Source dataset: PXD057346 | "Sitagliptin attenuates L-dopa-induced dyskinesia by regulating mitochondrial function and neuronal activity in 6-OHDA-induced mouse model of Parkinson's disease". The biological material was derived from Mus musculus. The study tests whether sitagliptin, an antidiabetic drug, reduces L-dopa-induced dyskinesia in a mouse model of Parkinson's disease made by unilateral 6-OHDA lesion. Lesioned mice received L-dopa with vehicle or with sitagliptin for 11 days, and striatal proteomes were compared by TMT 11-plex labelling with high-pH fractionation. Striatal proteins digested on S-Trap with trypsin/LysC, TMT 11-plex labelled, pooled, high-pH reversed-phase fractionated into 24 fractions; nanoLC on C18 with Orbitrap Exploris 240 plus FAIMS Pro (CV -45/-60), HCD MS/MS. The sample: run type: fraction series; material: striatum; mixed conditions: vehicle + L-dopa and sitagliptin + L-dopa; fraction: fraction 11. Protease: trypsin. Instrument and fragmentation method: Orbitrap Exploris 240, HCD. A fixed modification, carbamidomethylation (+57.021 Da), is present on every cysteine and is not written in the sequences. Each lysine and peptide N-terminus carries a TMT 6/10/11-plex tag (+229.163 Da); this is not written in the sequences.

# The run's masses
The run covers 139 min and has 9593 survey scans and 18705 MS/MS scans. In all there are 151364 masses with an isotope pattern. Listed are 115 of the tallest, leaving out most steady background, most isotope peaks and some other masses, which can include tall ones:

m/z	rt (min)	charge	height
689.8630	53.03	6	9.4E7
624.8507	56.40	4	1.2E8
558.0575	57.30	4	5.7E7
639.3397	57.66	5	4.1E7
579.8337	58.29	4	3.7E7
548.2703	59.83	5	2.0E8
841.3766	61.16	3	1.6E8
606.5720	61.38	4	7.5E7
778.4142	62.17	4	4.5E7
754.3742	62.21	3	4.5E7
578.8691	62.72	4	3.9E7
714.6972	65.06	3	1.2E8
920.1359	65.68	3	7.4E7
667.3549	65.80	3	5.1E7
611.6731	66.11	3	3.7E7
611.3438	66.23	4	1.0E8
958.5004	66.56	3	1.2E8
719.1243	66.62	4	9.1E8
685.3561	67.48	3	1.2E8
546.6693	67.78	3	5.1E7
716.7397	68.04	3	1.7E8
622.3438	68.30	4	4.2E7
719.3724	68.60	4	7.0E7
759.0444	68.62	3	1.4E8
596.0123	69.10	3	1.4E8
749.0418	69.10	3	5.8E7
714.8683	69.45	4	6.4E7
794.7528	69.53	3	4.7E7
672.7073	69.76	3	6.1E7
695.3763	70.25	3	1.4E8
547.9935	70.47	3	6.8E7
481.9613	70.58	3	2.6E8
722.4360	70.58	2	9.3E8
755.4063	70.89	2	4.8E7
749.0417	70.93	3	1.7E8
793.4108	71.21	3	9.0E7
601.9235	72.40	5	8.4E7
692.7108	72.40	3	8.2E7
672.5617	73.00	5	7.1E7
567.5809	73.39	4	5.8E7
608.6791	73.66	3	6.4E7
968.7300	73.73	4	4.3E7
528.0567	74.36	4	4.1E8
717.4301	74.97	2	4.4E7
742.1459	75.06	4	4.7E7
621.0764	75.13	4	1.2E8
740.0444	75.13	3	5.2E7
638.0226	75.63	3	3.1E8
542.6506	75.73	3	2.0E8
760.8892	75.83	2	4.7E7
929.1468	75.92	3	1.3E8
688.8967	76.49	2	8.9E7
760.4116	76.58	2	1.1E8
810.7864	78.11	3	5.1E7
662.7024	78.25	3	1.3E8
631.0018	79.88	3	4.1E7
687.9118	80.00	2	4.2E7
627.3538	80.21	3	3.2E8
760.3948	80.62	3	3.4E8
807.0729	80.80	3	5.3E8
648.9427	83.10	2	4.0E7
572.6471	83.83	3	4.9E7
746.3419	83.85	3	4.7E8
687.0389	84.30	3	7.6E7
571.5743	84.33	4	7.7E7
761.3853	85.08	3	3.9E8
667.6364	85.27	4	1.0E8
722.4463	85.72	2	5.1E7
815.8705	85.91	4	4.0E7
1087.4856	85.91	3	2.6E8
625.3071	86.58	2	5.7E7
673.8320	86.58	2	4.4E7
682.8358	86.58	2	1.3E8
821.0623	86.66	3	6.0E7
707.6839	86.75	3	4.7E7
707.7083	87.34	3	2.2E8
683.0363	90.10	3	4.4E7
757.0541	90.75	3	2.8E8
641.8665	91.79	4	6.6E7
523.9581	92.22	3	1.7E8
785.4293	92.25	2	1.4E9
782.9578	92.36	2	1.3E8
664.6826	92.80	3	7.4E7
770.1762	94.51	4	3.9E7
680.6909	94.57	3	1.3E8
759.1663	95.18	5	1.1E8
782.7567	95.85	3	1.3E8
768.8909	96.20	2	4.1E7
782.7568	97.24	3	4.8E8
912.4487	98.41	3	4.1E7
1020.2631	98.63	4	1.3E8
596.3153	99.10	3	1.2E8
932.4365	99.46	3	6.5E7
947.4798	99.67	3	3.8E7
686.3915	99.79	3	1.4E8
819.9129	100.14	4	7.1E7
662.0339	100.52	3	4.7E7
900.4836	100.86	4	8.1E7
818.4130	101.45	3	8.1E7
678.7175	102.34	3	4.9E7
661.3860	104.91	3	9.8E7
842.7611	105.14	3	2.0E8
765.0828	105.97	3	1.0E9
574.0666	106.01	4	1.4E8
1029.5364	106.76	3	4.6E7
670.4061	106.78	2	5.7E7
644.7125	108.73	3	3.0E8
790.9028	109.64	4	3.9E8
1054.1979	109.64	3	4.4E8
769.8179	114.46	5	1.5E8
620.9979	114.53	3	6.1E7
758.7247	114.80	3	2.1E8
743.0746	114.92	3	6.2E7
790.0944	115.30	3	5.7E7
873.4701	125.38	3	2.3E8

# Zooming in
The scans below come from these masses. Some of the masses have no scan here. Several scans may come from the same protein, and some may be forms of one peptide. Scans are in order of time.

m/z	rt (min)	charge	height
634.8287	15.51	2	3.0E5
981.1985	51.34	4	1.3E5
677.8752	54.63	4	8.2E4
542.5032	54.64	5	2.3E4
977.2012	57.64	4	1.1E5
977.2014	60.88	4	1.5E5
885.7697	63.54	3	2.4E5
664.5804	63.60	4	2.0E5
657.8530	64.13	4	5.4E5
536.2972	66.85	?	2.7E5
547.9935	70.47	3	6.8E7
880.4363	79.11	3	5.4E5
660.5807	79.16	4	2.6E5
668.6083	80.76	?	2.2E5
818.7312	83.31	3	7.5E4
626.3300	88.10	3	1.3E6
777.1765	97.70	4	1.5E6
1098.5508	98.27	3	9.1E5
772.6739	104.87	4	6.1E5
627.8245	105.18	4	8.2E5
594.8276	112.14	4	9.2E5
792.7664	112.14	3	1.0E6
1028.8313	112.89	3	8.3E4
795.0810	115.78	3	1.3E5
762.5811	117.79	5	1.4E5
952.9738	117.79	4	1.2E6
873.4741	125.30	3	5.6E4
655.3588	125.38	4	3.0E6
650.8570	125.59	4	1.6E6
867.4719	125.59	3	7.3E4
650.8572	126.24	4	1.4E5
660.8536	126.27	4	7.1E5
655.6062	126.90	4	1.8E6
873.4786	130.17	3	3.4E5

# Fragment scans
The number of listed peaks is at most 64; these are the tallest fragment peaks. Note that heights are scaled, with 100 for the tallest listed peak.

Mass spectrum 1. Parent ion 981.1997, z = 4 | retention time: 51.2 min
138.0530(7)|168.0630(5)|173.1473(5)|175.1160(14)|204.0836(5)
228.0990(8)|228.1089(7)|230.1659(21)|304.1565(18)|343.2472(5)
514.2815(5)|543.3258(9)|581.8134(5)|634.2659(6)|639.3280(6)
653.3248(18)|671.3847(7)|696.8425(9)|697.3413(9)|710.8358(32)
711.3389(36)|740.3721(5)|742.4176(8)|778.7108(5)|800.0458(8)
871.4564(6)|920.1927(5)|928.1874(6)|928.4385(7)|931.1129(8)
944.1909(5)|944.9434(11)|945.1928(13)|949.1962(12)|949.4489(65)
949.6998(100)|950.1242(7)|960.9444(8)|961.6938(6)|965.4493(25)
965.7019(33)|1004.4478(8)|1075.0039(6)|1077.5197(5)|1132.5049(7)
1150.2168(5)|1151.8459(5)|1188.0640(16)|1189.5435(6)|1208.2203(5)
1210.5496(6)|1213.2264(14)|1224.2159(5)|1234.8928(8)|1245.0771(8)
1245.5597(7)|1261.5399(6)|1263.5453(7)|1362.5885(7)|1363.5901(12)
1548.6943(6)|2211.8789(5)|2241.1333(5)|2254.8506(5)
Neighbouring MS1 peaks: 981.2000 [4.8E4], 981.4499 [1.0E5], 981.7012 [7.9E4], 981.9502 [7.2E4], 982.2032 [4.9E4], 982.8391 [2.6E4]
What it could be:
* LAEQAERYDDM[Oxidation]AACM[Oxidation]KSVTEQGAELSNEER - probable
Protein: 14-3-3 protein zeta/delta (Ywhaz, P63101)
What each peak is:
* 711.3389 = b10++ isotope
* 710.8358 = b10++
* 230.1659 = intact tag
* 653.3248 = b9++
* 304.1565 = y2
* 175.1160 = y1
* 543.3258 = b3
* 1004.4478 = y9
* 742.4176 = b5
* 671.3847 = b4
* 1132.5049 = y10
* 1362.5885 = y12
* 871.4564 = b6
* 1261.5399 = y11
* 634.2659 = y5
* 1548.6943 = y14
* 514.2815 = b7++
* 343.2472 = b1

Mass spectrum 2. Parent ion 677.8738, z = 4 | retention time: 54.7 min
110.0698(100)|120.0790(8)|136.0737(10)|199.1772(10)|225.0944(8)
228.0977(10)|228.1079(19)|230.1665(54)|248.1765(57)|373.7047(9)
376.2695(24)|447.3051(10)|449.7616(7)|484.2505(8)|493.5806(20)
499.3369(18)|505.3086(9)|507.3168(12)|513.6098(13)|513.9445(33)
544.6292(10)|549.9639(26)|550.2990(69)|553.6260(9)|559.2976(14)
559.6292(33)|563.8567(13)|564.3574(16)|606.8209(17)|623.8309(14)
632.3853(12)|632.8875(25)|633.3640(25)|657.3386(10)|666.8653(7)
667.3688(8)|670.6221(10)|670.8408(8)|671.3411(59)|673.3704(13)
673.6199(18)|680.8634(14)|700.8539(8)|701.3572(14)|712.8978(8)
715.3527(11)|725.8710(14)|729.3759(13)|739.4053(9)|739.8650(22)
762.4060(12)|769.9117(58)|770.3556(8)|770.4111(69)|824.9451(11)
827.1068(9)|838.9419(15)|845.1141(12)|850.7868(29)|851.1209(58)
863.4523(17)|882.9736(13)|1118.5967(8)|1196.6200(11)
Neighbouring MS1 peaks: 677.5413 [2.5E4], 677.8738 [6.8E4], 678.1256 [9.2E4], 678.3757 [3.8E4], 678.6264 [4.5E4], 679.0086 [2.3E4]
What it could be:
* SSWRVVSSIEQKTEGAEK - probable
Protein: 14-3-3 protein zeta/delta (Ywhaz, P63101)
What each peak is:
* 230.1665 = intact tag
* 633.3640 = y4
* 376.2695 = y1
* 673.6199 = prec-NH3++++
* 863.4523 = y6
* 680.8634 = b10++
* 882.9736 = y12++
* 729.3759 = b4-NH3
* 673.3704 = prec-H2O++++
* 762.4060 = y5
* 373.7047 = b4++
* 739.4053 = y9++
* 505.3086 = y2
* 1118.5967 = b8

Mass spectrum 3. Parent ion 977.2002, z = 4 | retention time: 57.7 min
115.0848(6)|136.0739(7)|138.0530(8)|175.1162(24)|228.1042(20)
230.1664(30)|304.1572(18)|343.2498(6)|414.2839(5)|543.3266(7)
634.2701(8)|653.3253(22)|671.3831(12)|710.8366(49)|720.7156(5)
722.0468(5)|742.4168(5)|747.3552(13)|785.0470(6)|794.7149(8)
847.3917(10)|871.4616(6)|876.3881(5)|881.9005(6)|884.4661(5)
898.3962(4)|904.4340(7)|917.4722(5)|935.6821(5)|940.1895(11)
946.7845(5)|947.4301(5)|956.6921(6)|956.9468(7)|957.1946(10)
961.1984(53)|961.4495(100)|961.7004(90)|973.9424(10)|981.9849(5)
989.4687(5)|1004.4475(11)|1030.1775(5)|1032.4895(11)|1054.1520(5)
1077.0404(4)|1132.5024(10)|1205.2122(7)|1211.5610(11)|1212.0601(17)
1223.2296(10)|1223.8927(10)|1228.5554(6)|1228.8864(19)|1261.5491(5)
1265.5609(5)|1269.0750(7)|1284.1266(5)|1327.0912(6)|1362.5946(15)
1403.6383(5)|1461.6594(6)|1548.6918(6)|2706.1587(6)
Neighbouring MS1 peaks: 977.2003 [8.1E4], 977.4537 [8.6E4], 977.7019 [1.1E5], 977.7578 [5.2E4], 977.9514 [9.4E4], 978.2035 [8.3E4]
Against scan 1, this peptide measures about 16.00 Da lighter. The peaks in common include scan 1's y1, y2, y5, y9, y10, y11, y12 and y14.
What it could be:
* LAEQAERYDDMAACM[Oxidation]KSVTEQGAELSNEER - probable
Protein: 14-3-3 protein zeta/delta (Ywhaz, P63101)
What each peak is:
* 961.4495 = prec-CH4SO++++ isotope
* 961.7004 = prec-CH4SO++++ 2nd isotope
* 961.1984 = prec-CH4SO++++
* 710.8366 = b10++
* 230.1664 = intact tag
* 175.1162 = y1
* 653.3253 = b9++
* 304.1572 = y2
* 1362.5946 = y12
* 747.3552 = y6
* 671.3831 = b4
* 1004.4475 = y9
* 847.3917 = b13++
* 1132.5024 = y10
* 634.2701 = y5
* 543.3266 = b3
* 136.0739 = imm Y
* 871.4616 = b6
* 343.2498 = b1
* 1548.6918 = y14
* 1461.6594 = y13
* 742.4168 = b5
* 1261.5491 = y11
* 1403.6383 = b10-NH3
* 947.4301 = y8
* 414.2839 = b2
* 876.3881 = y7

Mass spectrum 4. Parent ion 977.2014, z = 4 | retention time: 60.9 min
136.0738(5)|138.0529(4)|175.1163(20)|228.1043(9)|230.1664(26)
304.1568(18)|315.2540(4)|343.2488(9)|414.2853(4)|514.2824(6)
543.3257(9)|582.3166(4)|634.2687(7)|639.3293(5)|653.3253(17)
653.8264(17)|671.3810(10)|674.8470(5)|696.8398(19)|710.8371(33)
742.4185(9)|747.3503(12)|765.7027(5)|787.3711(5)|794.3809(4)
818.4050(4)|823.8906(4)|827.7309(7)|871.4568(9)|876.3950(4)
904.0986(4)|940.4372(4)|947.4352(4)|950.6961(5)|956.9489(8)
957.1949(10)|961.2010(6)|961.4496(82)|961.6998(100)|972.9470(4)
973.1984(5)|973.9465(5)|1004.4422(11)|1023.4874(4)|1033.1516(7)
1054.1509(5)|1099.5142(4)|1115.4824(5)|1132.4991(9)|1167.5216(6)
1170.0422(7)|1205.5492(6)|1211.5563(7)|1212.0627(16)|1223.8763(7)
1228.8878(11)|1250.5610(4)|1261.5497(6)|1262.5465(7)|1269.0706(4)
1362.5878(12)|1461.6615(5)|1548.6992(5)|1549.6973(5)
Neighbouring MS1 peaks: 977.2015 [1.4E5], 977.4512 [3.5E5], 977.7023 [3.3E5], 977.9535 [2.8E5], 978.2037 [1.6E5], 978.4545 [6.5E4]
Same precursor as scan 3, but 3 min later. A modification may sit on another residue here, which would move the fragments between the two sites. Recurring here: scan 3's y7, y8, y9, y10, y11, y12, y13 and y14.
What it could be:
* LAEQAERYDDM[Oxidation]AACMKSVTEQGAELSNEER - favoured
* LAEQAERYDDMAACM[Oxidation]KSVTEQGAELSNEER - outside chance
These differ only in where the modification sits.
Protein: 14-3-3 protein zeta/delta (Ywhaz, P63101)
What each peak is for the first candidate:
* 710.8371 = b10++
* 230.1664 = intact tag
* 175.1163 = y1
* 304.1568 = y2
* 653.8264 = b9++ isotope
* 653.3253 = b9++
* 747.3503 = y6
* 1362.5878 = y12
* 1004.4422 = y9
* 671.3810 = b4
* 871.4568 = b6
* 543.3257 = b3
* 343.2488 = b1
* 742.4185 = b5
* 1132.4991 = y10
* 1262.5465 = y11 isotope
* 1170.0422 = y19++
* 634.2687 = y5
* 1261.5497 = y11
* 514.2824 = b7++
* 961.2010 = prec-CH4SO++++
* 1549.6973 = b11-H2O
* 1115.4824 = y10-NH3
* 1461.6615 = y13
* 973.1984 = prec-NH3++++ isotope
* 136.0738 = imm Y
* 1548.6992 = y14
* 315.2540 = a1
* 947.4352 = y8
* 414.2853 = b2
* 876.3950 = y7
* 972.9470 = prec-NH3++++

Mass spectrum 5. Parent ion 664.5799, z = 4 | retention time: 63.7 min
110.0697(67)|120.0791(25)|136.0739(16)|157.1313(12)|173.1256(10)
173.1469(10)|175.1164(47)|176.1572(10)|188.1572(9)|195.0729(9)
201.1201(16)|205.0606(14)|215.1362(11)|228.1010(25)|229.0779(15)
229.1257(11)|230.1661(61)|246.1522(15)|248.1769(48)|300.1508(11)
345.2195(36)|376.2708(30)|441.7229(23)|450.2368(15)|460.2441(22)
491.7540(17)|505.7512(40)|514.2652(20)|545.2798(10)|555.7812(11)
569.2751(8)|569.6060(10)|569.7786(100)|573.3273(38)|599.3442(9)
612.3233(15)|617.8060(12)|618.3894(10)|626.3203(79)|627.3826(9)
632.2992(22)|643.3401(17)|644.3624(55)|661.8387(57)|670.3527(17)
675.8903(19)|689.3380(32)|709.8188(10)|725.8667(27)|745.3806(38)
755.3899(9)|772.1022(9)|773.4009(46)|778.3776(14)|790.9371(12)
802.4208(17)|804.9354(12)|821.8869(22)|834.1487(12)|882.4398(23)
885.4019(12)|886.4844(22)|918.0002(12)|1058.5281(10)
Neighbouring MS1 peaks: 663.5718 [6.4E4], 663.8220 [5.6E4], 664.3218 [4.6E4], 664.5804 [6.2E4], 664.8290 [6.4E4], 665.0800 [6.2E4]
What it could be:
* DGETIHQQLAQM[Oxidation]GDLEAIDVAR - secure
Protein: ADP-ribosylhydrolase ARH1 (Adprh, P54923)
What each peak is:
* 569.7786 = b8++
* 626.3203 = b9++
* 110.0697 = imm H
* 230.1661 = intact tag
* 661.8387 = b10++
* 644.3624 = y6
* 175.1164 = y1
* 773.4009 = y7
* 505.7512 = b7++
* 745.3806 = b5
* 573.3273 = y5
* 345.2195 = y3
* 725.8667 = b11++
* 882.4398 = b6
* 441.7229 = b6++
* 460.2441 = y4
* 632.2992 = b4
* 886.4844 = y8
* 246.1522 = y2
* 205.0606 = int M[Oxidation]G
* 885.4019 = b14++
* 617.8060 = b9-NH3++
* 229.1257 = y2-NH3
* 300.1508 = int AID
* 215.1362 = int TI
* 1058.5281 = y10
* 755.3899 = y7-H2O

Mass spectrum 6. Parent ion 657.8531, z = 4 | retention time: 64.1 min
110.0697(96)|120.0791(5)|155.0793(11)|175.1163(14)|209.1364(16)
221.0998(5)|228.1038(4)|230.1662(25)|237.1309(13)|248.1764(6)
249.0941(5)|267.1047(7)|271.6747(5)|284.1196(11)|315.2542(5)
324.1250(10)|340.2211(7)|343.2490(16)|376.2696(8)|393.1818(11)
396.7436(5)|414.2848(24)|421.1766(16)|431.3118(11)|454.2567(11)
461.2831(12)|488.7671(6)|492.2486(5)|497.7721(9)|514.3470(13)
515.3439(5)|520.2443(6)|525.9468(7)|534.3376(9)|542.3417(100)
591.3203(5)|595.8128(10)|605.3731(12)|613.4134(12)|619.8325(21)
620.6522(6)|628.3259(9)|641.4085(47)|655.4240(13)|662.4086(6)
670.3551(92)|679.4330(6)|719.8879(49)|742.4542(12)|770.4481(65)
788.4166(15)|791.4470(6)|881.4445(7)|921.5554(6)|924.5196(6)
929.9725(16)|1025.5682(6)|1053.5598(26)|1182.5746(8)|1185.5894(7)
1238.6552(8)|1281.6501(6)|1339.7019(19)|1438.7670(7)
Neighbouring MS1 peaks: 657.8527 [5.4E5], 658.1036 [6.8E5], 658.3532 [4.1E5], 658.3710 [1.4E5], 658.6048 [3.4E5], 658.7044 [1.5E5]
What it could be:
* LAQVEPGEHVTGMELEFKR - secure
Protein: Receptor-type tyrosine-protein phosphatase S (Ptprs, B0V2N1)
What each peak is:
* 542.3417 = b3
* 110.0697 = imm H
* 670.3551 = y9++
* 770.4481 = b5
* 719.8879 = y10++
* 641.4085 = b4
* 1053.5598 = b8
* 230.1662 = intact tag
* 414.2848 = b2
* 619.8325 = y8++
* 1339.7019 = y9
* 929.9725 = y14++
* 421.1766 = int PGEH
* 209.1364 = int HV-CO
* 343.2490 = b1
* 788.4166 = y11++
* 175.1163 = y1
* 514.3470 = a3
* 237.1309 = int HV
* 613.4134 = a4
* 742.4542 = a5
* 461.2831 = y5++
* 284.1196 = int EPG
* 155.0793 = int PG
* 595.8128 = b9++
* 324.1250 = int GEH
* 1238.6552 = y8
* 267.1047 = int EH
* 1438.7670 = y10
* 525.9468 = y11+++
* 340.2211 = y3++
* 881.4445 = y13++
* 921.5554 = y5
* 520.2443 = int PGEHV
* 924.5196 = b7
* 662.4086 = y3-NH3
* 1025.5682 = a8
* 679.4330 = y3
* 791.4470 = y4-NH3
* 515.3439 = y2-NH3
* 120.0791 = imm F
* 249.0941 = int EH-H2O
* 315.2542 = a1
* 591.3203 = y7++

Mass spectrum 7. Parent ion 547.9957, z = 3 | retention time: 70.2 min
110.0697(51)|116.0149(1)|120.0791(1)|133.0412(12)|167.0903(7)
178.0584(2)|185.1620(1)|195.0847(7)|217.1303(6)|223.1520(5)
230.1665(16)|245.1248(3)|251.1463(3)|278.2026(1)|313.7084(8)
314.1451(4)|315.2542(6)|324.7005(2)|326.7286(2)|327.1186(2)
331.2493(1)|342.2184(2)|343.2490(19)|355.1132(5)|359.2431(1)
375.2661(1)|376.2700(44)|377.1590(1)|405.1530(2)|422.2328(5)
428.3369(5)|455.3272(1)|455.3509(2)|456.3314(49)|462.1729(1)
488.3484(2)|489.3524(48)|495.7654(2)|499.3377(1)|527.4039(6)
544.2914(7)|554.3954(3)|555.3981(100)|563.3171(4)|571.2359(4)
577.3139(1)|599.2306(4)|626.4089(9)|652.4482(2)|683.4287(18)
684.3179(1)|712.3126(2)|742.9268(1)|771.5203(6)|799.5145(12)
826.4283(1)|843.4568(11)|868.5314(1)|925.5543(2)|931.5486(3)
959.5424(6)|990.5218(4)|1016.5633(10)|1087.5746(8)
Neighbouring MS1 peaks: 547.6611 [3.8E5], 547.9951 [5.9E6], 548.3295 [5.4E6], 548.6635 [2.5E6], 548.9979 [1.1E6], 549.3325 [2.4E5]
What it could be:
* LIVPFCGHIK - secure
Protein: Galectin-related protein (Lgalsl, Q8VED9)
What each peak is:
* 555.3981 = b3
* 110.0697 = imm H
* 456.3314 = b2
* 489.3524 = y2
* 376.2700 = y1
* 343.2490 = b1
* 683.4287 = y4
* 230.1665 = intact tag
* 799.5145 = b5
* 133.0412 = imm C(cam)
* 843.4568 = y5
* 1016.5633 = b7
* 626.4089 = y3
* 313.7084 = y3++
* 1087.5746 = y7
* 167.0903 = int GH-CO
* 544.2914 = y7++
* 195.0847 = int GH
* 217.1303 = int PF-CO
* 959.5424 = b6
* 527.4039 = a3
* 771.5203 = a5
* 315.2542 = a1
* 428.3369 = a2
* 422.2328 = y5++
* 223.1520 = int HI-CO
* 355.1132 = int CGH
* 599.2306 = int PFCGH
* 990.5218 = y6
* 245.1248 = int PF
* 931.5486 = a6
* 251.1463 = int HI
* 405.1530 = int PFC
* 495.7654 = y6++
* 652.4482 = b4
* 712.3126 = int PFCGHI
* 342.2184 = y4++
* 826.4283 = y5-NH3
* 359.2431 = y1-NH3
* 577.3139 = b8++
* 120.0791 = imm F
* 462.1729 = int PFCG

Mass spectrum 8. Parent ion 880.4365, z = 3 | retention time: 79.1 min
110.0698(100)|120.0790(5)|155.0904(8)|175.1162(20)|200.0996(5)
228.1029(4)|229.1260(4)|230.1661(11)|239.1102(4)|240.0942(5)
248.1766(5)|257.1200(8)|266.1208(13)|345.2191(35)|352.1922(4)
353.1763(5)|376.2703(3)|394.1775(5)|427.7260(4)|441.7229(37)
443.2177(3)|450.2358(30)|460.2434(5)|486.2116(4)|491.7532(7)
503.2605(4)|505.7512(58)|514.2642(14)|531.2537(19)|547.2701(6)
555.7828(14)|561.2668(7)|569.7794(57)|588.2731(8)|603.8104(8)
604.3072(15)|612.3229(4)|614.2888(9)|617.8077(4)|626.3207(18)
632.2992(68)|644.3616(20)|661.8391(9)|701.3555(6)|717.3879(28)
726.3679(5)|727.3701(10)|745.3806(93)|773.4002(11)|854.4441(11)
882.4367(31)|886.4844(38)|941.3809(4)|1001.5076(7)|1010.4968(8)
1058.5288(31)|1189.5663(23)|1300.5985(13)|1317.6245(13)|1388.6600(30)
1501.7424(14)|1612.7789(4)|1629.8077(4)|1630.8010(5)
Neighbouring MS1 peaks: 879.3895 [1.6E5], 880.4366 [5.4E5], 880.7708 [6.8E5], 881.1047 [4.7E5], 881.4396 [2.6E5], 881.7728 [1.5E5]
Compared with scan 5, the neutral mass is about 16.00 Da lighter. Shared peaks include that scan's b10++, y1, y3, y4, y6, y7, y8 and y10.
What it could be:
* DGETIHQQLAQMGDLEAIDVAR - secure
Protein: ADP-ribosylhydrolase ARH1 (Adprh, P54923)
What each peak is:
* 110.0698 = imm H
* 745.3806 = b5
* 632.2992 = b4
* 505.7512 = b7++
* 569.7794 = b8++
* 886.4844 = y8
* 441.7229 = b6++
* 345.2191 = y3
* 1058.5288 = y10
* 882.4367 = b6
* 1388.6600 = y13
* 717.3879 = a5
* 1189.5663 = y11
* 644.3616 = y6
* 175.1162 = y1
* 531.2537 = b3
* 626.3207 = b9++
* 604.3072 = a4
* 1501.7424 = y14
* 266.1208 = int HQ
* 1317.6245 = y12
* 1300.5985 = y12-NH3
* 230.1661 = intact tag
* 773.4002 = y7
* 854.4441 = a6
* 727.3701 = b5-H2O
* 661.8391 = b10++
* 614.2888 = b4-H2O
* 257.1200 = int QQ
* 1010.4968 = b7
* 561.2668 = b8-NH3++
* 1001.5076 = y9
* 394.1775 = int HQQ
* 460.2434 = y4
* 200.0996 = int AQ
* 1630.8010 = y15 isotope
* 1612.7789 = y15-NH3
* 617.8077 = b9-NH3++
* 229.1260 = y2-NH3
* 503.2605 = a3
* 1629.8077 = y15
* 352.1922 = int TIH
* 443.2177 = y4-NH3

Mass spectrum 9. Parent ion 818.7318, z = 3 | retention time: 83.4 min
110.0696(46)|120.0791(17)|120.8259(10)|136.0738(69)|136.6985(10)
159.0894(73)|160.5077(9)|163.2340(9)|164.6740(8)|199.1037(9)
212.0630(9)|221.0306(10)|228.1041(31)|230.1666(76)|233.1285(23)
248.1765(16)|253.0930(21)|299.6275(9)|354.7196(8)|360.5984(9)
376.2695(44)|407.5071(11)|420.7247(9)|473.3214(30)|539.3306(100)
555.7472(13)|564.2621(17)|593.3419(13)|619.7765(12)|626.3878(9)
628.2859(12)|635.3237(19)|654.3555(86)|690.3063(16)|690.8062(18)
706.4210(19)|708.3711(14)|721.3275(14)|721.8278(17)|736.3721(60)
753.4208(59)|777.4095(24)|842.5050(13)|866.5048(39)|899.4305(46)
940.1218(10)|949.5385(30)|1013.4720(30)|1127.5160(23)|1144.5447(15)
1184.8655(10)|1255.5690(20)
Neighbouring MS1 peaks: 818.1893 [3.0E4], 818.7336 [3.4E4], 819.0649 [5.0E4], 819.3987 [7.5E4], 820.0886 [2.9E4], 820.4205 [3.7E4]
What it could be:
* FNSGTYNNQWM[Oxidation]IVDYK - secure
Protein: Putative phospholipase B-like 2 (Plbd2, Q3TCN2)
What each peak is:
* 539.3306 = y2
* 654.3555 = y3
* 230.1666 = intact tag
* 159.0894 = imm W
* 136.0738 = imm Y
* 736.3721 = b5
* 753.4208 = y4
* 899.4305 = b6
* 376.2695 = y1
* 866.5048 = y5
* 949.5385 = y6-CH4SO
* 1013.4720 = b7
* 1127.5160 = b8
* 1255.5690 = b9
* 635.3237 = b4
* 120.0791 = imm F
* 708.3711 = a5

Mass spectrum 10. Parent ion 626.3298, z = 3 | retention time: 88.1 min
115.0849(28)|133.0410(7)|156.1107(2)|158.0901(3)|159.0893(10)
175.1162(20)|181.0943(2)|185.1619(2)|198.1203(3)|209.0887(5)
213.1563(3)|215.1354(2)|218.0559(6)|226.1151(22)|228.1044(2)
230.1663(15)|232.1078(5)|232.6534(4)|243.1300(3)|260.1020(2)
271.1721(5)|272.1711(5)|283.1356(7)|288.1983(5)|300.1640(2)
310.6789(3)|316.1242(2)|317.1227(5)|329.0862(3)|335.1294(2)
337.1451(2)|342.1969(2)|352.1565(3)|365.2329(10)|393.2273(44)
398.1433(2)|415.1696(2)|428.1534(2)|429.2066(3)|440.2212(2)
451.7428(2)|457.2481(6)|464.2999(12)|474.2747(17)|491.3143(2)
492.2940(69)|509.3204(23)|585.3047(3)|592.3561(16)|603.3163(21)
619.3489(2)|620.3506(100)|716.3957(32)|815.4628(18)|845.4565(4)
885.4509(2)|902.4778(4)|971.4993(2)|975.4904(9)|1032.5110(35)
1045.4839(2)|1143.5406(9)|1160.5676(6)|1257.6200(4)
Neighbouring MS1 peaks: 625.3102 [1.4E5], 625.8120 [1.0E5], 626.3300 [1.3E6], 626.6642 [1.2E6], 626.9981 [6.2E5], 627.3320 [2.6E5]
What it could be:
* YVQPQGCVLEWIR - secure
Protein: Putative phospholipase B-like 2 (Plbd2, Q3TCN2)
What each peak is:
* 620.3506 = b3
* 492.2940 = b2
* 393.2273 = b1
* 1032.5110 = y8
* 716.3957 = y5
* 226.1151 = int QP
* 603.3163 = y4
* 175.1162 = y1
* 815.4628 = y6
* 474.2747 = y3
* 592.3561 = a3
* 230.1663 = intact tag
* 464.2999 = a2
* 365.2329 = a1
* 159.0893 = imm W
* 975.4904 = y7
* 1143.5406 = y9-NH3
* 133.0410 = imm C(cam)
* 283.1356 = int PQG
* 218.0559 = int GC
* 457.2481 = y3-NH3
* 1160.5676 = y9
* 271.1721 = y2-NH3
* 272.1711 = int WI-CO
* 317.1227 = int GCV
* 232.1078 = int CV-CO
* 288.1983 = y2
* 1257.6200 = y10
* 902.4778 = b6
* 845.4565 = b5
* 198.1203 = int QP-CO
* 585.3047 = y4-H2O
* 429.2066 = int LEW
* 243.1300 = int LE
* 158.0901 = y1-NH3
* 213.1563 = int VL
* 316.1242 = int EW
* 260.1020 = int CV
* 300.1640 = int WI
* 185.1619 = int VL-CO
* 885.4509 = b6-NH3
* 215.1354 = int LE-CO
* 342.1969 = int VLE
* 1045.4839 = b7-NH3

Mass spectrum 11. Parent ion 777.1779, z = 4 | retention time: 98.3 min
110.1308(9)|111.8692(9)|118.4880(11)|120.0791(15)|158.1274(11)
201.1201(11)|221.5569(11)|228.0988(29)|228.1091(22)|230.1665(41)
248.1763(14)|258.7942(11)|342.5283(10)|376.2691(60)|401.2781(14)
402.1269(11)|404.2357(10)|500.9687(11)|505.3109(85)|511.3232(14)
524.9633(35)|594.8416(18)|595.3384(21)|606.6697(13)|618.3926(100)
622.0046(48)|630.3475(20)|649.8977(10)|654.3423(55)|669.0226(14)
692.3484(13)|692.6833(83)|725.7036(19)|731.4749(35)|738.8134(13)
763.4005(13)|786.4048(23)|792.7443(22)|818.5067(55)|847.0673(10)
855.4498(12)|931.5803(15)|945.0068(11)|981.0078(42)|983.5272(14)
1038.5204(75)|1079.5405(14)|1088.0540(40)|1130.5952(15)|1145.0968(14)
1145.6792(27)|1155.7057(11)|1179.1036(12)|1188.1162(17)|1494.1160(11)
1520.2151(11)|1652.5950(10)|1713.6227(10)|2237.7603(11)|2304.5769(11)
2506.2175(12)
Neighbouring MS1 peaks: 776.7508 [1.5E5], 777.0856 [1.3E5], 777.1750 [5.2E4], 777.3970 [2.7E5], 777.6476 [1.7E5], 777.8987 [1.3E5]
What it could be:
* EKIETELRDICN[Deamidated]DVLSLLEK - probable
Protein: 14-3-3 protein zeta/delta (Ywhaz, P63101)
What each peak is:
* 618.3926 = y3
* 505.3109 = y2
* 692.6833 = b13+++
* 1038.5204 = b13++
* 376.2691 = y1
* 654.3423 = b12+++
* 818.5067 = y5
* 981.0078 = b12++
* 230.1665 = intact tag
* 1088.0540 = b14++
* 524.9633 = b9+++
* 731.4749 = y4
* 1145.6792 = y8
* 595.3384 = b6++ isotope
* 725.7036 = b14+++
* 594.8416 = b6++
* 1188.1162 = b16++
* 931.5803 = y6
* 1079.5405 = b14-NH3++
* 763.4005 = b15+++
* 1179.1036 = b16-H2O++
* 201.1201 = int LS

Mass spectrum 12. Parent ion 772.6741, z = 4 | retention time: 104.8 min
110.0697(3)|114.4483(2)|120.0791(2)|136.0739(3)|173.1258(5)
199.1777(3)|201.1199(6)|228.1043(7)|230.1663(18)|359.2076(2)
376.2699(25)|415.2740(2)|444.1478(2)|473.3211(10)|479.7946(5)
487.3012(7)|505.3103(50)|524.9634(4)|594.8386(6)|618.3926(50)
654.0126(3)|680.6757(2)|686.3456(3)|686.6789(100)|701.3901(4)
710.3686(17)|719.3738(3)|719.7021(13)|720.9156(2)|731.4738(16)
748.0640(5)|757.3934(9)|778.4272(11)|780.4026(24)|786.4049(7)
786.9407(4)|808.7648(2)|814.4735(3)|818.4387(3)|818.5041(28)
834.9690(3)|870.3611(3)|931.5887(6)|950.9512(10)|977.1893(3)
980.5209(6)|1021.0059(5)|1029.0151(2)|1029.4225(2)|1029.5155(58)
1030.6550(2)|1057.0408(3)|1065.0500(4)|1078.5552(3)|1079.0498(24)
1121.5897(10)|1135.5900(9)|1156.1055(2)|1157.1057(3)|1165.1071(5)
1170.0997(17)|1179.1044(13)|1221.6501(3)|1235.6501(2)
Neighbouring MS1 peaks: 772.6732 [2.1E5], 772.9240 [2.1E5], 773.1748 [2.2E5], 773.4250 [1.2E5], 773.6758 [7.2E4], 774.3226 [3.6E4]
What it could be: no confident match

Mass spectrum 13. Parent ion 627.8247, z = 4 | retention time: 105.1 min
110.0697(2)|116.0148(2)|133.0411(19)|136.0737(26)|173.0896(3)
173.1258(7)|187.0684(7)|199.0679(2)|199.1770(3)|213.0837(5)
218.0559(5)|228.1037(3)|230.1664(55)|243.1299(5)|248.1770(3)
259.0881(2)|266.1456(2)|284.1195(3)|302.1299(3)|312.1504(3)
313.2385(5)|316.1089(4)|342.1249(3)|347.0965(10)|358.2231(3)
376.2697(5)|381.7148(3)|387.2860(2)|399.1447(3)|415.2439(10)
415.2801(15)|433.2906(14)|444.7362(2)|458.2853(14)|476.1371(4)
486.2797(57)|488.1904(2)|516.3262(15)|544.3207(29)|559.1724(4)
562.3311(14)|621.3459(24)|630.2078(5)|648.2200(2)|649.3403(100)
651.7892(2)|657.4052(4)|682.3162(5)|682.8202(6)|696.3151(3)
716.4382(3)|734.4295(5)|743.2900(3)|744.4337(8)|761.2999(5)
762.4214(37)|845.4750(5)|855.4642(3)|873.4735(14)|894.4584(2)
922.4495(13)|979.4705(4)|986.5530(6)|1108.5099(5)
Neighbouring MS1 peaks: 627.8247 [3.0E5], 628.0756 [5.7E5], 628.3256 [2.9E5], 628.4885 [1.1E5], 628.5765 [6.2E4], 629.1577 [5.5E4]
What it could be:
* GAGAYICGEETALIES[Dehydrated]IEGK - favoured
* GAGAYICGEETALIESIE[Dehydrated]GK - outside chance
These differ only in where the modification sits.
Protein: NADH dehydrogenase [ubiquinone] flavoprotein 1, mitochondrial (Ndufv1, Q91YT0)
What each peak is for the first candidate:
* 649.3403 = b5
* 486.2797 = b4
* 230.1664 = intact tag
* 762.4214 = b6
* 544.3207 = y3-H2O
* 136.0737 = imm Y
* 621.3459 = a5
* 133.0411 = imm C(cam)
* 415.2801 = y2-H2O
* 433.2906 = y2
* 458.2853 = a4
* 562.3311 = y3
* 873.4735 = y6
* 922.4495 = b7
* 415.2439 = b3
* 347.0965 = int CGE
* 744.4337 = y5
* 187.0684 = int GE
* 986.5530 = y7
* 218.0559 = int CG
* 376.2697 = y1
* 734.4295 = a6
* 243.1299 = int IE
* 1108.5099 = b9
* 979.4705 = b8
* 476.1371 = int CGEE
* 657.4052 = y4-H2O
* 316.1089 = int GEE
* 312.1504 = int IES[Dehydrated]
* 302.1299 = int ETA
* 284.1195 = int ETA-H2O
* 358.2231 = b2
* 173.0896 = int TA
* 855.4642 = y6-H2O
* 259.0881 = int EE
* 199.0679 = int ES[Dehydrated]
* 894.4584 = a7

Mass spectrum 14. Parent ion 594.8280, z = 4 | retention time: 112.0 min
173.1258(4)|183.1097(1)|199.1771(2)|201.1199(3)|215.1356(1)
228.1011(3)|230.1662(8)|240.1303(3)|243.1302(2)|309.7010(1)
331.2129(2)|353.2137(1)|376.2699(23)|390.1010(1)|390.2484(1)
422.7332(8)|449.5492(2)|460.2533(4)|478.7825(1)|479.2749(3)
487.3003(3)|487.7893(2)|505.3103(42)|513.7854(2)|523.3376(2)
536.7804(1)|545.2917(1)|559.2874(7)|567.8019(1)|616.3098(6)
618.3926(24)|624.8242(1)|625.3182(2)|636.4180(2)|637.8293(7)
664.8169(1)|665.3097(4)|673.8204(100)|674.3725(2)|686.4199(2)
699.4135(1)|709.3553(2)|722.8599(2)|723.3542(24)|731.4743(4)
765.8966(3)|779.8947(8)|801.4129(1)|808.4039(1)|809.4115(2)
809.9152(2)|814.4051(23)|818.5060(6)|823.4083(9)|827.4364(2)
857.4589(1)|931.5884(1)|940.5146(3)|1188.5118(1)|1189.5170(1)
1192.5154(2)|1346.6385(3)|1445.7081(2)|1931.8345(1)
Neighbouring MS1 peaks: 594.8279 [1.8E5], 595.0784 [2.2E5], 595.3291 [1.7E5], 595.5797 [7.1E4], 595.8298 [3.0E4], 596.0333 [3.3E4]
Against scan 11, the neutral mass is about 729.40 Da lighter. Recurring here: scan 11's y1, y2, y3, y4, y5 and y6. Shifted by that mass, divided by the ion's charge: scan 11's b12++ to 616.3098 (b8++ here), b13++ to 673.8204 (b9++ here), b14++ to 723.3542 (b10++ here), b16++ to 823.4083 (b12++ here).
What it could be:
* TELRDICNDVLSLLEK - secure
Protein: 14-3-3 protein zeta/delta (Ywhaz, P63101)
What each peak is:
* 673.8204 = b9++
* 505.3103 = y2
* 618.3926 = y3
* 723.3542 = b10++
* 814.4051 = b12-H2O++
* 376.2699 = y1
* 823.4083 = b12++
* 779.8947 = b11++
* 422.7332 = b5++
* 230.1662 = intact tag
* 559.2874 = b7++
* 616.3098 = b8++
* 818.5060 = y5
* 173.1258 = int LS-CO
* 460.2533 = b2
* 665.3097 = b9-NH3++
* 731.4743 = y4
* 479.2749 = b6++
* 487.3003 = y2-H2O
* 1346.6385 = b9
* 201.1199 = int LS
* 940.5146 = b6-NH3
* 1445.7081 = b10
* 827.4364 = b5-NH3
* 243.1302 = int EL
* 331.2129 = b1
* 931.5884 = y6
* 183.1097 = int LS-H2O
* 215.1356 = int EL-CO
* 309.7010 = y3++
* 390.1010 = int CND
* 664.8169 = b9-H2O++

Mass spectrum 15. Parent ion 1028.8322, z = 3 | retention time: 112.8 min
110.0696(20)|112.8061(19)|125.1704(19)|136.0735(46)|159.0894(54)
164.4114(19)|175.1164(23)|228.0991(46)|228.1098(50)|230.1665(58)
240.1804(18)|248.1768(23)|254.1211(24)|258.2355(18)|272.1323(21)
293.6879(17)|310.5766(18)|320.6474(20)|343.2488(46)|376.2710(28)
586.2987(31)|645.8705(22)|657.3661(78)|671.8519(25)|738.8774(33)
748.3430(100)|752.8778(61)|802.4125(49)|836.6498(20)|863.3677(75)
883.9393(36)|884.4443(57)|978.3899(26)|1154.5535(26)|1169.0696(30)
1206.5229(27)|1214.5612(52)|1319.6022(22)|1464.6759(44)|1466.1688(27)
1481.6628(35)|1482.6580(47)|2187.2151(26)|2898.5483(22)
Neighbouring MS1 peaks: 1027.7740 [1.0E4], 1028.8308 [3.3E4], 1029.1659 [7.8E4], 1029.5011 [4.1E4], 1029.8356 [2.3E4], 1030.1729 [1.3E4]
What it could be:
* LAQDGWRDLGYVYLNIDDCWIGGR - probable
Protein: Alpha-N-acetylgalactosaminidase (Naga, Q9QWR8)
What each peak is:
* 748.3430 = y6
* 657.3661 = b4
* 863.3677 = y7
* 752.8778 = b11++
* 230.1665 = intact tag
* 884.4443 = b13++ isotope
* 159.0894 = imm W
* 1214.5612 = y20++
* 802.4125 = b12++
* 1482.6580 = y12 isotope
* 343.2488 = b1
* 136.0735 = imm Y
* 883.9393 = b13++
* 1481.6628 = y12
* 586.2987 = b8++
* 1169.0696 = b18++
* 1154.5535 = b8-NH3
* 978.3899 = y8
* 175.1164 = y1
* 272.1323 = y3-NH3

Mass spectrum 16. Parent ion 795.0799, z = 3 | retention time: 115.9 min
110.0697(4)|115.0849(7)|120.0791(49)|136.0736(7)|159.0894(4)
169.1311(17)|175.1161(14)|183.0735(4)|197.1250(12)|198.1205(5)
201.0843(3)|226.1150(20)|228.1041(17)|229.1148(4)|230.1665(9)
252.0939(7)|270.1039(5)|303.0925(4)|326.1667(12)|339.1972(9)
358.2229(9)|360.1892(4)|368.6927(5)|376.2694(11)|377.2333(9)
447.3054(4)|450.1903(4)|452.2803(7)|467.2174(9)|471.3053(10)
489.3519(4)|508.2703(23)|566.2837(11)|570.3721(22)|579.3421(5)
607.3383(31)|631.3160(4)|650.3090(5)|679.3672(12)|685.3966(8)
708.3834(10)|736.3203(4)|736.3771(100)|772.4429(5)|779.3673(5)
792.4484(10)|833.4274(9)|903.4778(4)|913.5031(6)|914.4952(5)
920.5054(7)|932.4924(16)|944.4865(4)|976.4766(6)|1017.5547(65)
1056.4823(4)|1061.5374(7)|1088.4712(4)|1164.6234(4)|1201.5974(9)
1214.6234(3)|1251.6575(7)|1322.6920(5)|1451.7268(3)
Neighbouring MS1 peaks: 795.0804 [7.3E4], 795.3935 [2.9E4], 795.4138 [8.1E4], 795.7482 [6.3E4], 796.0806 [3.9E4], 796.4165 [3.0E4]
What it could be:
* FMVEPVEASFPQLLVYER - secure
Protein: Methyltransferase-like protein 22 (Mettl22, Q8R1C6)
What each peak is:
* 736.3771 = b4
* 1017.5547 = y8
* 120.0791 = imm F
* 607.3383 = b3
* 508.2703 = b2
* 226.1150 = int PQ
* 169.1311 = int PV-CO
* 932.4924 = b6
* 175.1161 = y1
* 326.1667 = int VEP
* 197.1250 = int PV
* 679.3672 = y5
* 566.2837 = y4
* 792.4484 = y6
* 708.3834 = a4
* 339.1972 = int PQL
* 230.1665 = intact tag
* 833.4274 = b5
* 467.2174 = y3
* 377.2333 = b1
* 1201.5974 = b9-H2O
* 1251.6575 = y10
* 920.5054 = y7
* 452.2803 = int PQLL
* 1061.5374 = b7
* 136.0736 = imm Y
* 579.3421 = a3
* 198.1205 = int PQ-CO
* 1322.6920 = y11
* 229.1148 = int VE
* 183.0735 = int EA-H2O
* 903.4778 = y7-NH3
* 1164.6234 = y9
* 450.1903 = y3-NH3
* 1451.7268 = y12
* 201.0843 = int EA

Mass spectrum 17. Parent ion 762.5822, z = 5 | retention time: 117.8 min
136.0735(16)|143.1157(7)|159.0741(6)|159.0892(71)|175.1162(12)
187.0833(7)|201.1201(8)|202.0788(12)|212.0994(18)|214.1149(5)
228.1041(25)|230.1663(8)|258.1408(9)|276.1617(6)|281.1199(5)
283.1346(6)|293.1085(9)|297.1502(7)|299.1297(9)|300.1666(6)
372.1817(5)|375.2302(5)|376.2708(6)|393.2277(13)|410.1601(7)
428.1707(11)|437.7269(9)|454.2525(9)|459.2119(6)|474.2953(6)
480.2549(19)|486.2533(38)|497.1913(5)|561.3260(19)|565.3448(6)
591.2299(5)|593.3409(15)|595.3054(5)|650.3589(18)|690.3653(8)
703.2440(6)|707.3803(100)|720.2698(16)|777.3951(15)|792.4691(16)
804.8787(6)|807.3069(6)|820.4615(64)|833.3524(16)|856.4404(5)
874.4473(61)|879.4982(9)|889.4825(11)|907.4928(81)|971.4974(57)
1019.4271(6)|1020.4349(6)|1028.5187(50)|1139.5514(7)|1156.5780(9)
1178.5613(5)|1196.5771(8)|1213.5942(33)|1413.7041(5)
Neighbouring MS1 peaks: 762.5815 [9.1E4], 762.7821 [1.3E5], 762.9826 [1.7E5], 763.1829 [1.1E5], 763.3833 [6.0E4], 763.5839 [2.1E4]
What it could be:
* YSIGGLSPNSEYEIWVSAVNSIGQGPPSESVVTR - secure
Protein: Receptor-type tyrosine-protein phosphatase S (Ptprs, B0V2N1)
What each peak is:
* 707.3803 = b5
* 907.4928 = b7
* 159.0892 = imm W
* 820.4615 = b6
* 874.4473 = y8
* 971.4974 = y9
* 1028.5187 = y10
* 486.2533 = y9++
* 1213.5942 = y12
* 480.2549 = b2
* 561.3260 = y5
* 212.0994 = int PN
* 650.3589 = b4
* 136.0735 = imm Y
* 720.2698 = int PNSEYE
* 792.4691 = a6
* 777.3951 = y7
* 593.3409 = b3
* 393.2277 = b1
* 175.1162 = y1
* 202.0788 = int NS
* 889.4825 = b7-H2O
* 428.1707 = int PNSE
* 879.4982 = a7
* 258.1408 = int SIG
* 299.1297 = int SPN
* 437.7269 = y8++
* 293.1085 = int EY
* 1156.5780 = y11
* 230.1663 = intact tag
* 690.3653 = y6
* 201.1201 = int SI
* 1196.5771 = y12-NH3
* 1139.5514 = y11-NH3
* 300.1666 = int IW
* 283.1346 = int QGP
* 474.2953 = y4
* 159.0741 = int SA
* 276.1617 = y2
* 565.3448 = a3
* 591.2299 = int PNSEY
* 375.2302 = y3
* 372.1817 = int SAVN
* 214.1149 = int VN
* 856.4404 = y8-H2O
* 281.1199 = int SPN-H2O
* 1413.7041 = y14

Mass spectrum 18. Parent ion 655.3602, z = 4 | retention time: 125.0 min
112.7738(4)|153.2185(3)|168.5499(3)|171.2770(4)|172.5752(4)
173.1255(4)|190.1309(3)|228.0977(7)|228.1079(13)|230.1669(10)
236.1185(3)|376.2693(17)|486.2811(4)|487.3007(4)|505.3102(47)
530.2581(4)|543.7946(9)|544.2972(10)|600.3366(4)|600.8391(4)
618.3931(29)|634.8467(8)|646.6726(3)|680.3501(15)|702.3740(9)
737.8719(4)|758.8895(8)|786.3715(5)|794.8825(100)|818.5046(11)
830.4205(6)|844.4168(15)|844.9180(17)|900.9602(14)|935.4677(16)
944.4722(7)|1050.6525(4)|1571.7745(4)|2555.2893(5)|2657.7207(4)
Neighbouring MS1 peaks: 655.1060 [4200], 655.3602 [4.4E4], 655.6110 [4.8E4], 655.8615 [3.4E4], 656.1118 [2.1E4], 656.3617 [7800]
Compared with scan 14, the neutral mass is about 242.13 Da heavier. Recurring here: scan 14's y1, y2, y3 and y5. Moved by the same mass, divided by the ion's charge: that scan's b2 to 702.3740 (b4 here), b5++ to 543.7946 (b7++ here), b6++ to 600.3366 (b8++ here), b7++ to 680.3501 (b9++ here), b9++ to 794.8825 (b11++ here).
What it could be:
* IETELRDICNDVLSLLEK - secure
Protein: 14-3-3 protein zeta/delta (Ywhaz, P63101)
What each peak is:
* 794.8825 = b11++
* 505.3102 = y2
* 618.3931 = y3
* 844.9180 = b12++ isotope
* 376.2693 = y1
* 935.4677 = b14-H2O++
* 680.3501 = b9++
* 844.4168 = b12++
* 900.9602 = b13++
* 818.5046 = y5
* 230.1669 = intact tag
* 544.2972 = b7++ isotope
* 543.7946 = b7++
* 702.3740 = b4
* 944.4722 = b14++
* 786.3715 = b11-NH3++
* 600.8391 = b8++ isotope
* 487.3007 = y2-H2O
* 600.3366 = b8++
* 486.2811 = b6++

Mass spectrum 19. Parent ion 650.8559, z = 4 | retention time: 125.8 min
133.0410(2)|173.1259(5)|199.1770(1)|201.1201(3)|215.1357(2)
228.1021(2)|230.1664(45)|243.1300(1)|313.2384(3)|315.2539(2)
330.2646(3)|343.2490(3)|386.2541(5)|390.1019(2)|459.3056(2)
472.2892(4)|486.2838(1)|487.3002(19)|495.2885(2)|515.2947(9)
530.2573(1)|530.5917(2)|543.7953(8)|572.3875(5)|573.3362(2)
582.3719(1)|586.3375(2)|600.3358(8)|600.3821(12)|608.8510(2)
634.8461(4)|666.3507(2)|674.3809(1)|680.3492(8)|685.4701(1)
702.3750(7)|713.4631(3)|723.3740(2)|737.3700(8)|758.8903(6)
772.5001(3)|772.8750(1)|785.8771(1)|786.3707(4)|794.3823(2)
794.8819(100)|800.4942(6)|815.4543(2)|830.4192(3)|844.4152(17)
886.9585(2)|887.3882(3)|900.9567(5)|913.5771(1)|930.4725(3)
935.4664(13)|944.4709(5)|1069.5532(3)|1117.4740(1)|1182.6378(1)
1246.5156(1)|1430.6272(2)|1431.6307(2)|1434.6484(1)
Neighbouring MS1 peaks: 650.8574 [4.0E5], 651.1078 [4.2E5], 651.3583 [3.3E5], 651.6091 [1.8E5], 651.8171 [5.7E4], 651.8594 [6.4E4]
Relative to scan 18, this peptide measures about 18.02 Da lighter. Recurring here: scan 18's b6++, b7++, b8++, b9++, b11++, b12++, b13++ and b14++. Moved by the same mass: scan 18's y2 to 487.3002, y3 to 600.3821, y5 to 800.4942.
What it could be:
* IETELRDICNDVLSLLE[Dehydrated]K - probable
Protein: 14-3-3 protein zeta/delta (Ywhaz, P63101)
What each peak is:
* 794.8819 = b11++
* 230.1664 = intact tag
* 487.3002 = y2
* 844.4152 = b12++
* 935.4664 = b14-H2O++
* 600.3821 = y3
* 543.7953 = b7++
* 737.3700 = b10++
* 680.3492 = b9++
* 600.3358 = b8++
* 702.3750 = b4
* 800.4942 = y5
* 900.9567 = b13++
* 173.1259 = int LS-CO
* 944.4709 = b14++
* 786.3707 = b11-NH3++
* 472.2892 = b2
* 1069.5532 = b7-NH3
* 713.4631 = y4
* 201.1201 = int LS
* 343.2490 = b1
* 390.1019 = int CND
* 215.1357 = int EL-CO
* 573.3362 = b3
* 815.4543 = b5
* 133.0410 = imm C(cam)
* 315.2539 = a1
* 582.3719 = y3-H2O
* 1182.6378 = b8-NH3
* 243.1300 = int EL
* 785.8771 = b11-H2O++
* 486.2838 = b6++
* 674.3809 = a4
* 913.5771 = y6

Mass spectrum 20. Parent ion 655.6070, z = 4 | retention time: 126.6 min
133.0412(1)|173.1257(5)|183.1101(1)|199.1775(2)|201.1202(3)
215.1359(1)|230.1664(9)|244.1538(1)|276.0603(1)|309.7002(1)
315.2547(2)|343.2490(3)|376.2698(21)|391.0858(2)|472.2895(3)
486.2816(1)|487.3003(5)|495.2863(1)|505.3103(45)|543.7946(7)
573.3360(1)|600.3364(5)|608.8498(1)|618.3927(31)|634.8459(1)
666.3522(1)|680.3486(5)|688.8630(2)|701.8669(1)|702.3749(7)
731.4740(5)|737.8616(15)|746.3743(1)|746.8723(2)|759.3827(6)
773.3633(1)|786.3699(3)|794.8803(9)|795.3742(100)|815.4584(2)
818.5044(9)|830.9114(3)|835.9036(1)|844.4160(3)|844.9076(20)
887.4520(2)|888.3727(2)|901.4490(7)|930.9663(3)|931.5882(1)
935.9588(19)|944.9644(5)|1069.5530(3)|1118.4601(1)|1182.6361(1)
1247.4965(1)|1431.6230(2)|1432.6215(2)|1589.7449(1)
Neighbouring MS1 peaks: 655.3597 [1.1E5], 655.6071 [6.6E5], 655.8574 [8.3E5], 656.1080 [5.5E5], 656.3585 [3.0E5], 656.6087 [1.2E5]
Compared with scan 18, the neutral mass is about 0.99 Da heavier. Shared peaks include that scan's b6++, b7++, b8++, b9++, y1, y2, y3 and y5. Moved by the same mass, divided by the ion's charge: that scan's b11++ to 795.3742, b12++ to 844.9076, b13++ to 901.4490, b14++ to 944.9644.
What it could be:
* IETELRDICN[Deamidated]DVLSLLEK - secure
Protein: 14-3-3 protein zeta/delta (Ywhaz, P63101)
What each peak is:
* 795.3742 = b11++
* 505.3103 = y2
* 618.3927 = y3
* 376.2698 = y1
* 844.9076 = b12++
* 935.9588 = b14-H2O++
* 737.8616 = b10++
* 818.5044 = y5
* 230.1664 = intact tag
* 543.7946 = b7++
* 901.4490 = b13++
* 702.3749 = b4
* 944.9644 = b14++
* 731.4740 = y4
* 680.3486 = b9++
* 600.3364 = b8++
* 173.1257 = int LS-CO
* 487.3003 = y2-H2O
* 201.1202 = int LS
* 472.2895 = b2
* 786.3699 = b11-H2O++
* 1069.5530 = b7-NH3
* 343.2490 = b1
* 815.4584 = b5
* 315.2547 = a1
* 391.0858 = int CN[Deamidated]D
* 1589.7449 = b11
* 1182.6361 = b8-NH3
* 931.5882 = y6
* 573.3360 = b3
* 183.1101 = int LS-H2O
* 133.0412 = imm C(cam)
* 701.8669 = y10-H2O++
* 486.2816 = b6++
* 309.7002 = y3++
* 244.1538 = y2-H2O++
* 835.9036 = b12-H2O++
* 276.0603 = int CN[Deamidated]

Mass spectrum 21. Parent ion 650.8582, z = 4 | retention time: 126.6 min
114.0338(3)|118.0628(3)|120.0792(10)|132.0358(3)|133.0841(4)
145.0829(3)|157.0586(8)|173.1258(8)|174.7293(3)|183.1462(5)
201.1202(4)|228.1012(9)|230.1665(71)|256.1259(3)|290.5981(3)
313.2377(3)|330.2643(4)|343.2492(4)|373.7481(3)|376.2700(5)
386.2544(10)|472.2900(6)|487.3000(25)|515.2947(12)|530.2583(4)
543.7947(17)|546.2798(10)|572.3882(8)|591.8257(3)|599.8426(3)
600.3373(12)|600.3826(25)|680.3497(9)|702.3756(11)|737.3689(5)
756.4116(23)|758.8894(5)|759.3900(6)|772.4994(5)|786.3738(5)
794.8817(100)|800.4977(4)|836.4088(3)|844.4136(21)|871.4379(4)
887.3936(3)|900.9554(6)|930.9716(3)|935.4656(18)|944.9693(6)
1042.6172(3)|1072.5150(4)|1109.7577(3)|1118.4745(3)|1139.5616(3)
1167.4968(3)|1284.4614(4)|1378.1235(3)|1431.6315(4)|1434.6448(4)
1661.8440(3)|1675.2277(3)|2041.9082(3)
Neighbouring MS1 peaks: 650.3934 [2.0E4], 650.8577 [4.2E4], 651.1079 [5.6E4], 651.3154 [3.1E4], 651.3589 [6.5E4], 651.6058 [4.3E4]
Same precursor as scan 19. The peaks in common include scan 19's b9++, b10++, b11++, b12++, b13++, y2, y3 and y5.
What it could be:
* IETELRDICNDVLSLLE[Dehydrated]K - favoured
* IETELRDICNDVLS[Dehydrated]LLEK - outside chance
These differ only in where the modification sits.
Protein: 14-3-3 protein zeta/delta (Ywhaz, P63101)
What each peak is for the first candidate:
* 794.8817 = b11++
* 230.1665 = intact tag
* 487.3000 = y2
* 600.3826 = y3
* 844.4136 = b12++
* 935.4656 = b14-H2O++
* 543.7947 = b7++
* 600.3373 = b8++
* 702.3756 = b4
* 680.3497 = b9++
* 173.1258 = int LS-CO
* 900.9554 = b13++
* 472.2900 = b2
* 737.3689 = b10++
* 786.3738 = b11-NH3++
* 376.2700 = y1
* 343.2492 = b1
* 800.4977 = y5
* 201.1202 = int LS
* 591.8257 = b8-NH3++

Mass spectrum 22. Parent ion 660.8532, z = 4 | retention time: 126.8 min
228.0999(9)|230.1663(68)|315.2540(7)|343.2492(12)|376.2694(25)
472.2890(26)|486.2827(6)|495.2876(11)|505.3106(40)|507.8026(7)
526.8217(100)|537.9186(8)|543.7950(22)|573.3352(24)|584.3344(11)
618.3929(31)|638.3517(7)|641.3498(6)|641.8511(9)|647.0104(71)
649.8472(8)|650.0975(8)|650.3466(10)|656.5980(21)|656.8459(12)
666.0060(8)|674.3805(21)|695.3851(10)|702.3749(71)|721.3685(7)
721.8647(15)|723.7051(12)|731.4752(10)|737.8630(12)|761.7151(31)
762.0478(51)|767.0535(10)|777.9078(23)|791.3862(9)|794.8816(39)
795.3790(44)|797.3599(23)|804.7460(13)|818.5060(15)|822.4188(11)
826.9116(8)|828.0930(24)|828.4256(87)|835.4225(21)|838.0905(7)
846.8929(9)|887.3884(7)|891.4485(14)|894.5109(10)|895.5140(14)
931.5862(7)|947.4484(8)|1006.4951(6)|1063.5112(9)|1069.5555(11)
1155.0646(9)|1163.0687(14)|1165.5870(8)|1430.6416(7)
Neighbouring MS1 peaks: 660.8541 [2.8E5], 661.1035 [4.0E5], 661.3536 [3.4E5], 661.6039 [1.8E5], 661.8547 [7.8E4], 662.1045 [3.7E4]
What it could be: unassigned

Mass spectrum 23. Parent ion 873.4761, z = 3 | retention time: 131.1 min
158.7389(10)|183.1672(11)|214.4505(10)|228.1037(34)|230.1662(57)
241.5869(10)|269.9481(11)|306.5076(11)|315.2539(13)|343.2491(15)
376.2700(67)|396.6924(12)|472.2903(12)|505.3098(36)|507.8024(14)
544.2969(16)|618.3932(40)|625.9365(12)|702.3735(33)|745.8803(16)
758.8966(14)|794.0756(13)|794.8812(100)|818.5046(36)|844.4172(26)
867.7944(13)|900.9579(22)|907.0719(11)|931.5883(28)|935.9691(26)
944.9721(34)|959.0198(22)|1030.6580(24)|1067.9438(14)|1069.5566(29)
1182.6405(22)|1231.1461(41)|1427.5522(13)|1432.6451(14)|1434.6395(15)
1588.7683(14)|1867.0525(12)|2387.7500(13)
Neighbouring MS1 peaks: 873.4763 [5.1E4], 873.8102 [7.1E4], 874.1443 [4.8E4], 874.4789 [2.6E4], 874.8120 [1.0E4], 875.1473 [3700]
The same neutral mass as scan 18, in a different charge state, but 6 min later. Shared peaks include scan 18's b4, b11++, b12++, b13++, y1, y2, y3 and y5.
What it could be:
* IETELRDICNDVLSLLEK - secure
Protein: 14-3-3 protein zeta/delta (Ywhaz, P63101)
What each peak is:
* 794.8812 = b11++
* 376.2700 = y1
* 230.1662 = intact tag
* 618.3932 = y3
* 505.3098 = y2
* 818.5046 = y5
* 702.3735 = b4
* 1069.5566 = b7-NH3
* 931.5883 = y6
* 935.9691 = b14-NH3++
* 844.4172 = b12++
* 1030.6580 = y7
* 959.0198 = y14++
* 1182.6405 = b8-NH3
* 900.9579 = b13++
* 343.2491 = b1
* 1588.7683 = b11
* 315.2539 = a1
* 867.7944 = prec-NH3+++
* 472.2903 = b2

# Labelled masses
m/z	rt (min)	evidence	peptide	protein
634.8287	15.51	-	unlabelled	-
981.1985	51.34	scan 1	LAEQAERYDDM[Oxidation]AACM[Oxidation]KSVTEQGAELSNEER	Ywhaz
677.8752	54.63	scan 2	SSWRVVSSIEQKTEGAEK	Ywhaz
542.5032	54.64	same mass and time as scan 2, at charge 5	SSWRVVSSIEQKTEGAEK	Ywhaz
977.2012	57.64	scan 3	LAEQAERYDDMAACM[Oxidation]KSVTEQGAELSNEER	Ywhaz
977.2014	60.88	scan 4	LAEQAERYDDM[Oxidation]AACMKSVTEQGAELSNEER (site uncertain)	Ywhaz
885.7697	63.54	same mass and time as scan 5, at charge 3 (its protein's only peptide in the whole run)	DGETIHQQLAQM[Oxidation]GDLEAIDVAR	Adprh (rests on one peptide)
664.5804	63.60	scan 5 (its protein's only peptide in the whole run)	DGETIHQQLAQM[Oxidation]GDLEAIDVAR	Adprh (rests on one peptide)
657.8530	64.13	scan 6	LAQVEPGEHVTGMELEFKR	Ptprs
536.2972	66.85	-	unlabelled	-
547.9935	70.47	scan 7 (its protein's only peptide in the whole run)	LIVPFCGHIK	Lgalsl (rests on one peptide)
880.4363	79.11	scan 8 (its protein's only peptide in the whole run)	DGETIHQQLAQMGDLEAIDVAR	Adprh (rests on one peptide)
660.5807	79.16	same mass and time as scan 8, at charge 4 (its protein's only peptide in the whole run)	DGETIHQQLAQMGDLEAIDVAR	Adprh (rests on one peptide)
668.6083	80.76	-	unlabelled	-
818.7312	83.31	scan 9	FNSGTYNNQWM[Oxidation]IVDYK	Plbd2
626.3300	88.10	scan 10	YVQPQGCVLEWIR	Plbd2
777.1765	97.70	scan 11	EKIETELRDICN[Deamidated]DVLSLLEK	Ywhaz
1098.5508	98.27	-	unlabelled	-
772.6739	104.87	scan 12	unlabelled	-
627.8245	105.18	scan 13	GAGAYICGEETALIES[Dehydrated]IEGK (site uncertain)	Ndufv1
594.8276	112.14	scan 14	TELRDICNDVLSLLEK	Ywhaz
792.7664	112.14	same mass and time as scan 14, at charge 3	TELRDICNDVLSLLEK	Ywhaz
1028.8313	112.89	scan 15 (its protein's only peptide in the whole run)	LAQDGWRDLGYVYLNIDDCWIGGR	Naga (rests on one peptide)
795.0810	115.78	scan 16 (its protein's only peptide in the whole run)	FMVEPVEASFPQLLVYER	Mettl22 (rests on one peptide)
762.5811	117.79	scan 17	YSIGGLSPNSEYEIWVSAVNSIGQGPPSESVVTR	Ptprs
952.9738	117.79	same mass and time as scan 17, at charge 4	YSIGGLSPNSEYEIWVSAVNSIGQGPPSESVVTR	Ptprs
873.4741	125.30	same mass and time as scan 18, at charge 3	IETELRDICNDVLSLLEK	Ywhaz
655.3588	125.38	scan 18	IETELRDICNDVLSLLEK	Ywhaz
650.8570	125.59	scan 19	IETELRDICNDVLSLLE[Dehydrated]K	Ywhaz
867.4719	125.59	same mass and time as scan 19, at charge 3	IETELRDICNDVLSLLE[Dehydrated]K	Ywhaz
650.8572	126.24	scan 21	IETELRDICNDVLSLLE[Dehydrated]K (site uncertain)	Ywhaz
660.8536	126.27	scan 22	unlabelled	-
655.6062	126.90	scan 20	IETELRDICN[Deamidated]DVLSLLEK	Ywhaz
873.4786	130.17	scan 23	IETELRDICNDVLSLLEK	Ywhaz

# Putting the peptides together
- Scans 1, 2, 3, 4, 11, 14, 18, 19, 20, 21 and 23: 5 peptides of 14-3-3 protein zeta/delta (Ywhaz, P63101). These scans cover residues 12-41, 57-74 and 84-103 of its 245 residues.
- Scans 6 and 17: 2 peptides of Receptor-type tyrosine-protein phosphatase S (Ptprs, B0V2N1). These scans cover residues 374-407 and 1627-1645 of its 1907 residues.
- Scans 9 and 10: 2 peptides of Putative phospholipase B-like 2 (Plbd2, Q3TCN2). These scans cover residues 341-353 and 374-389 of its 594 residues.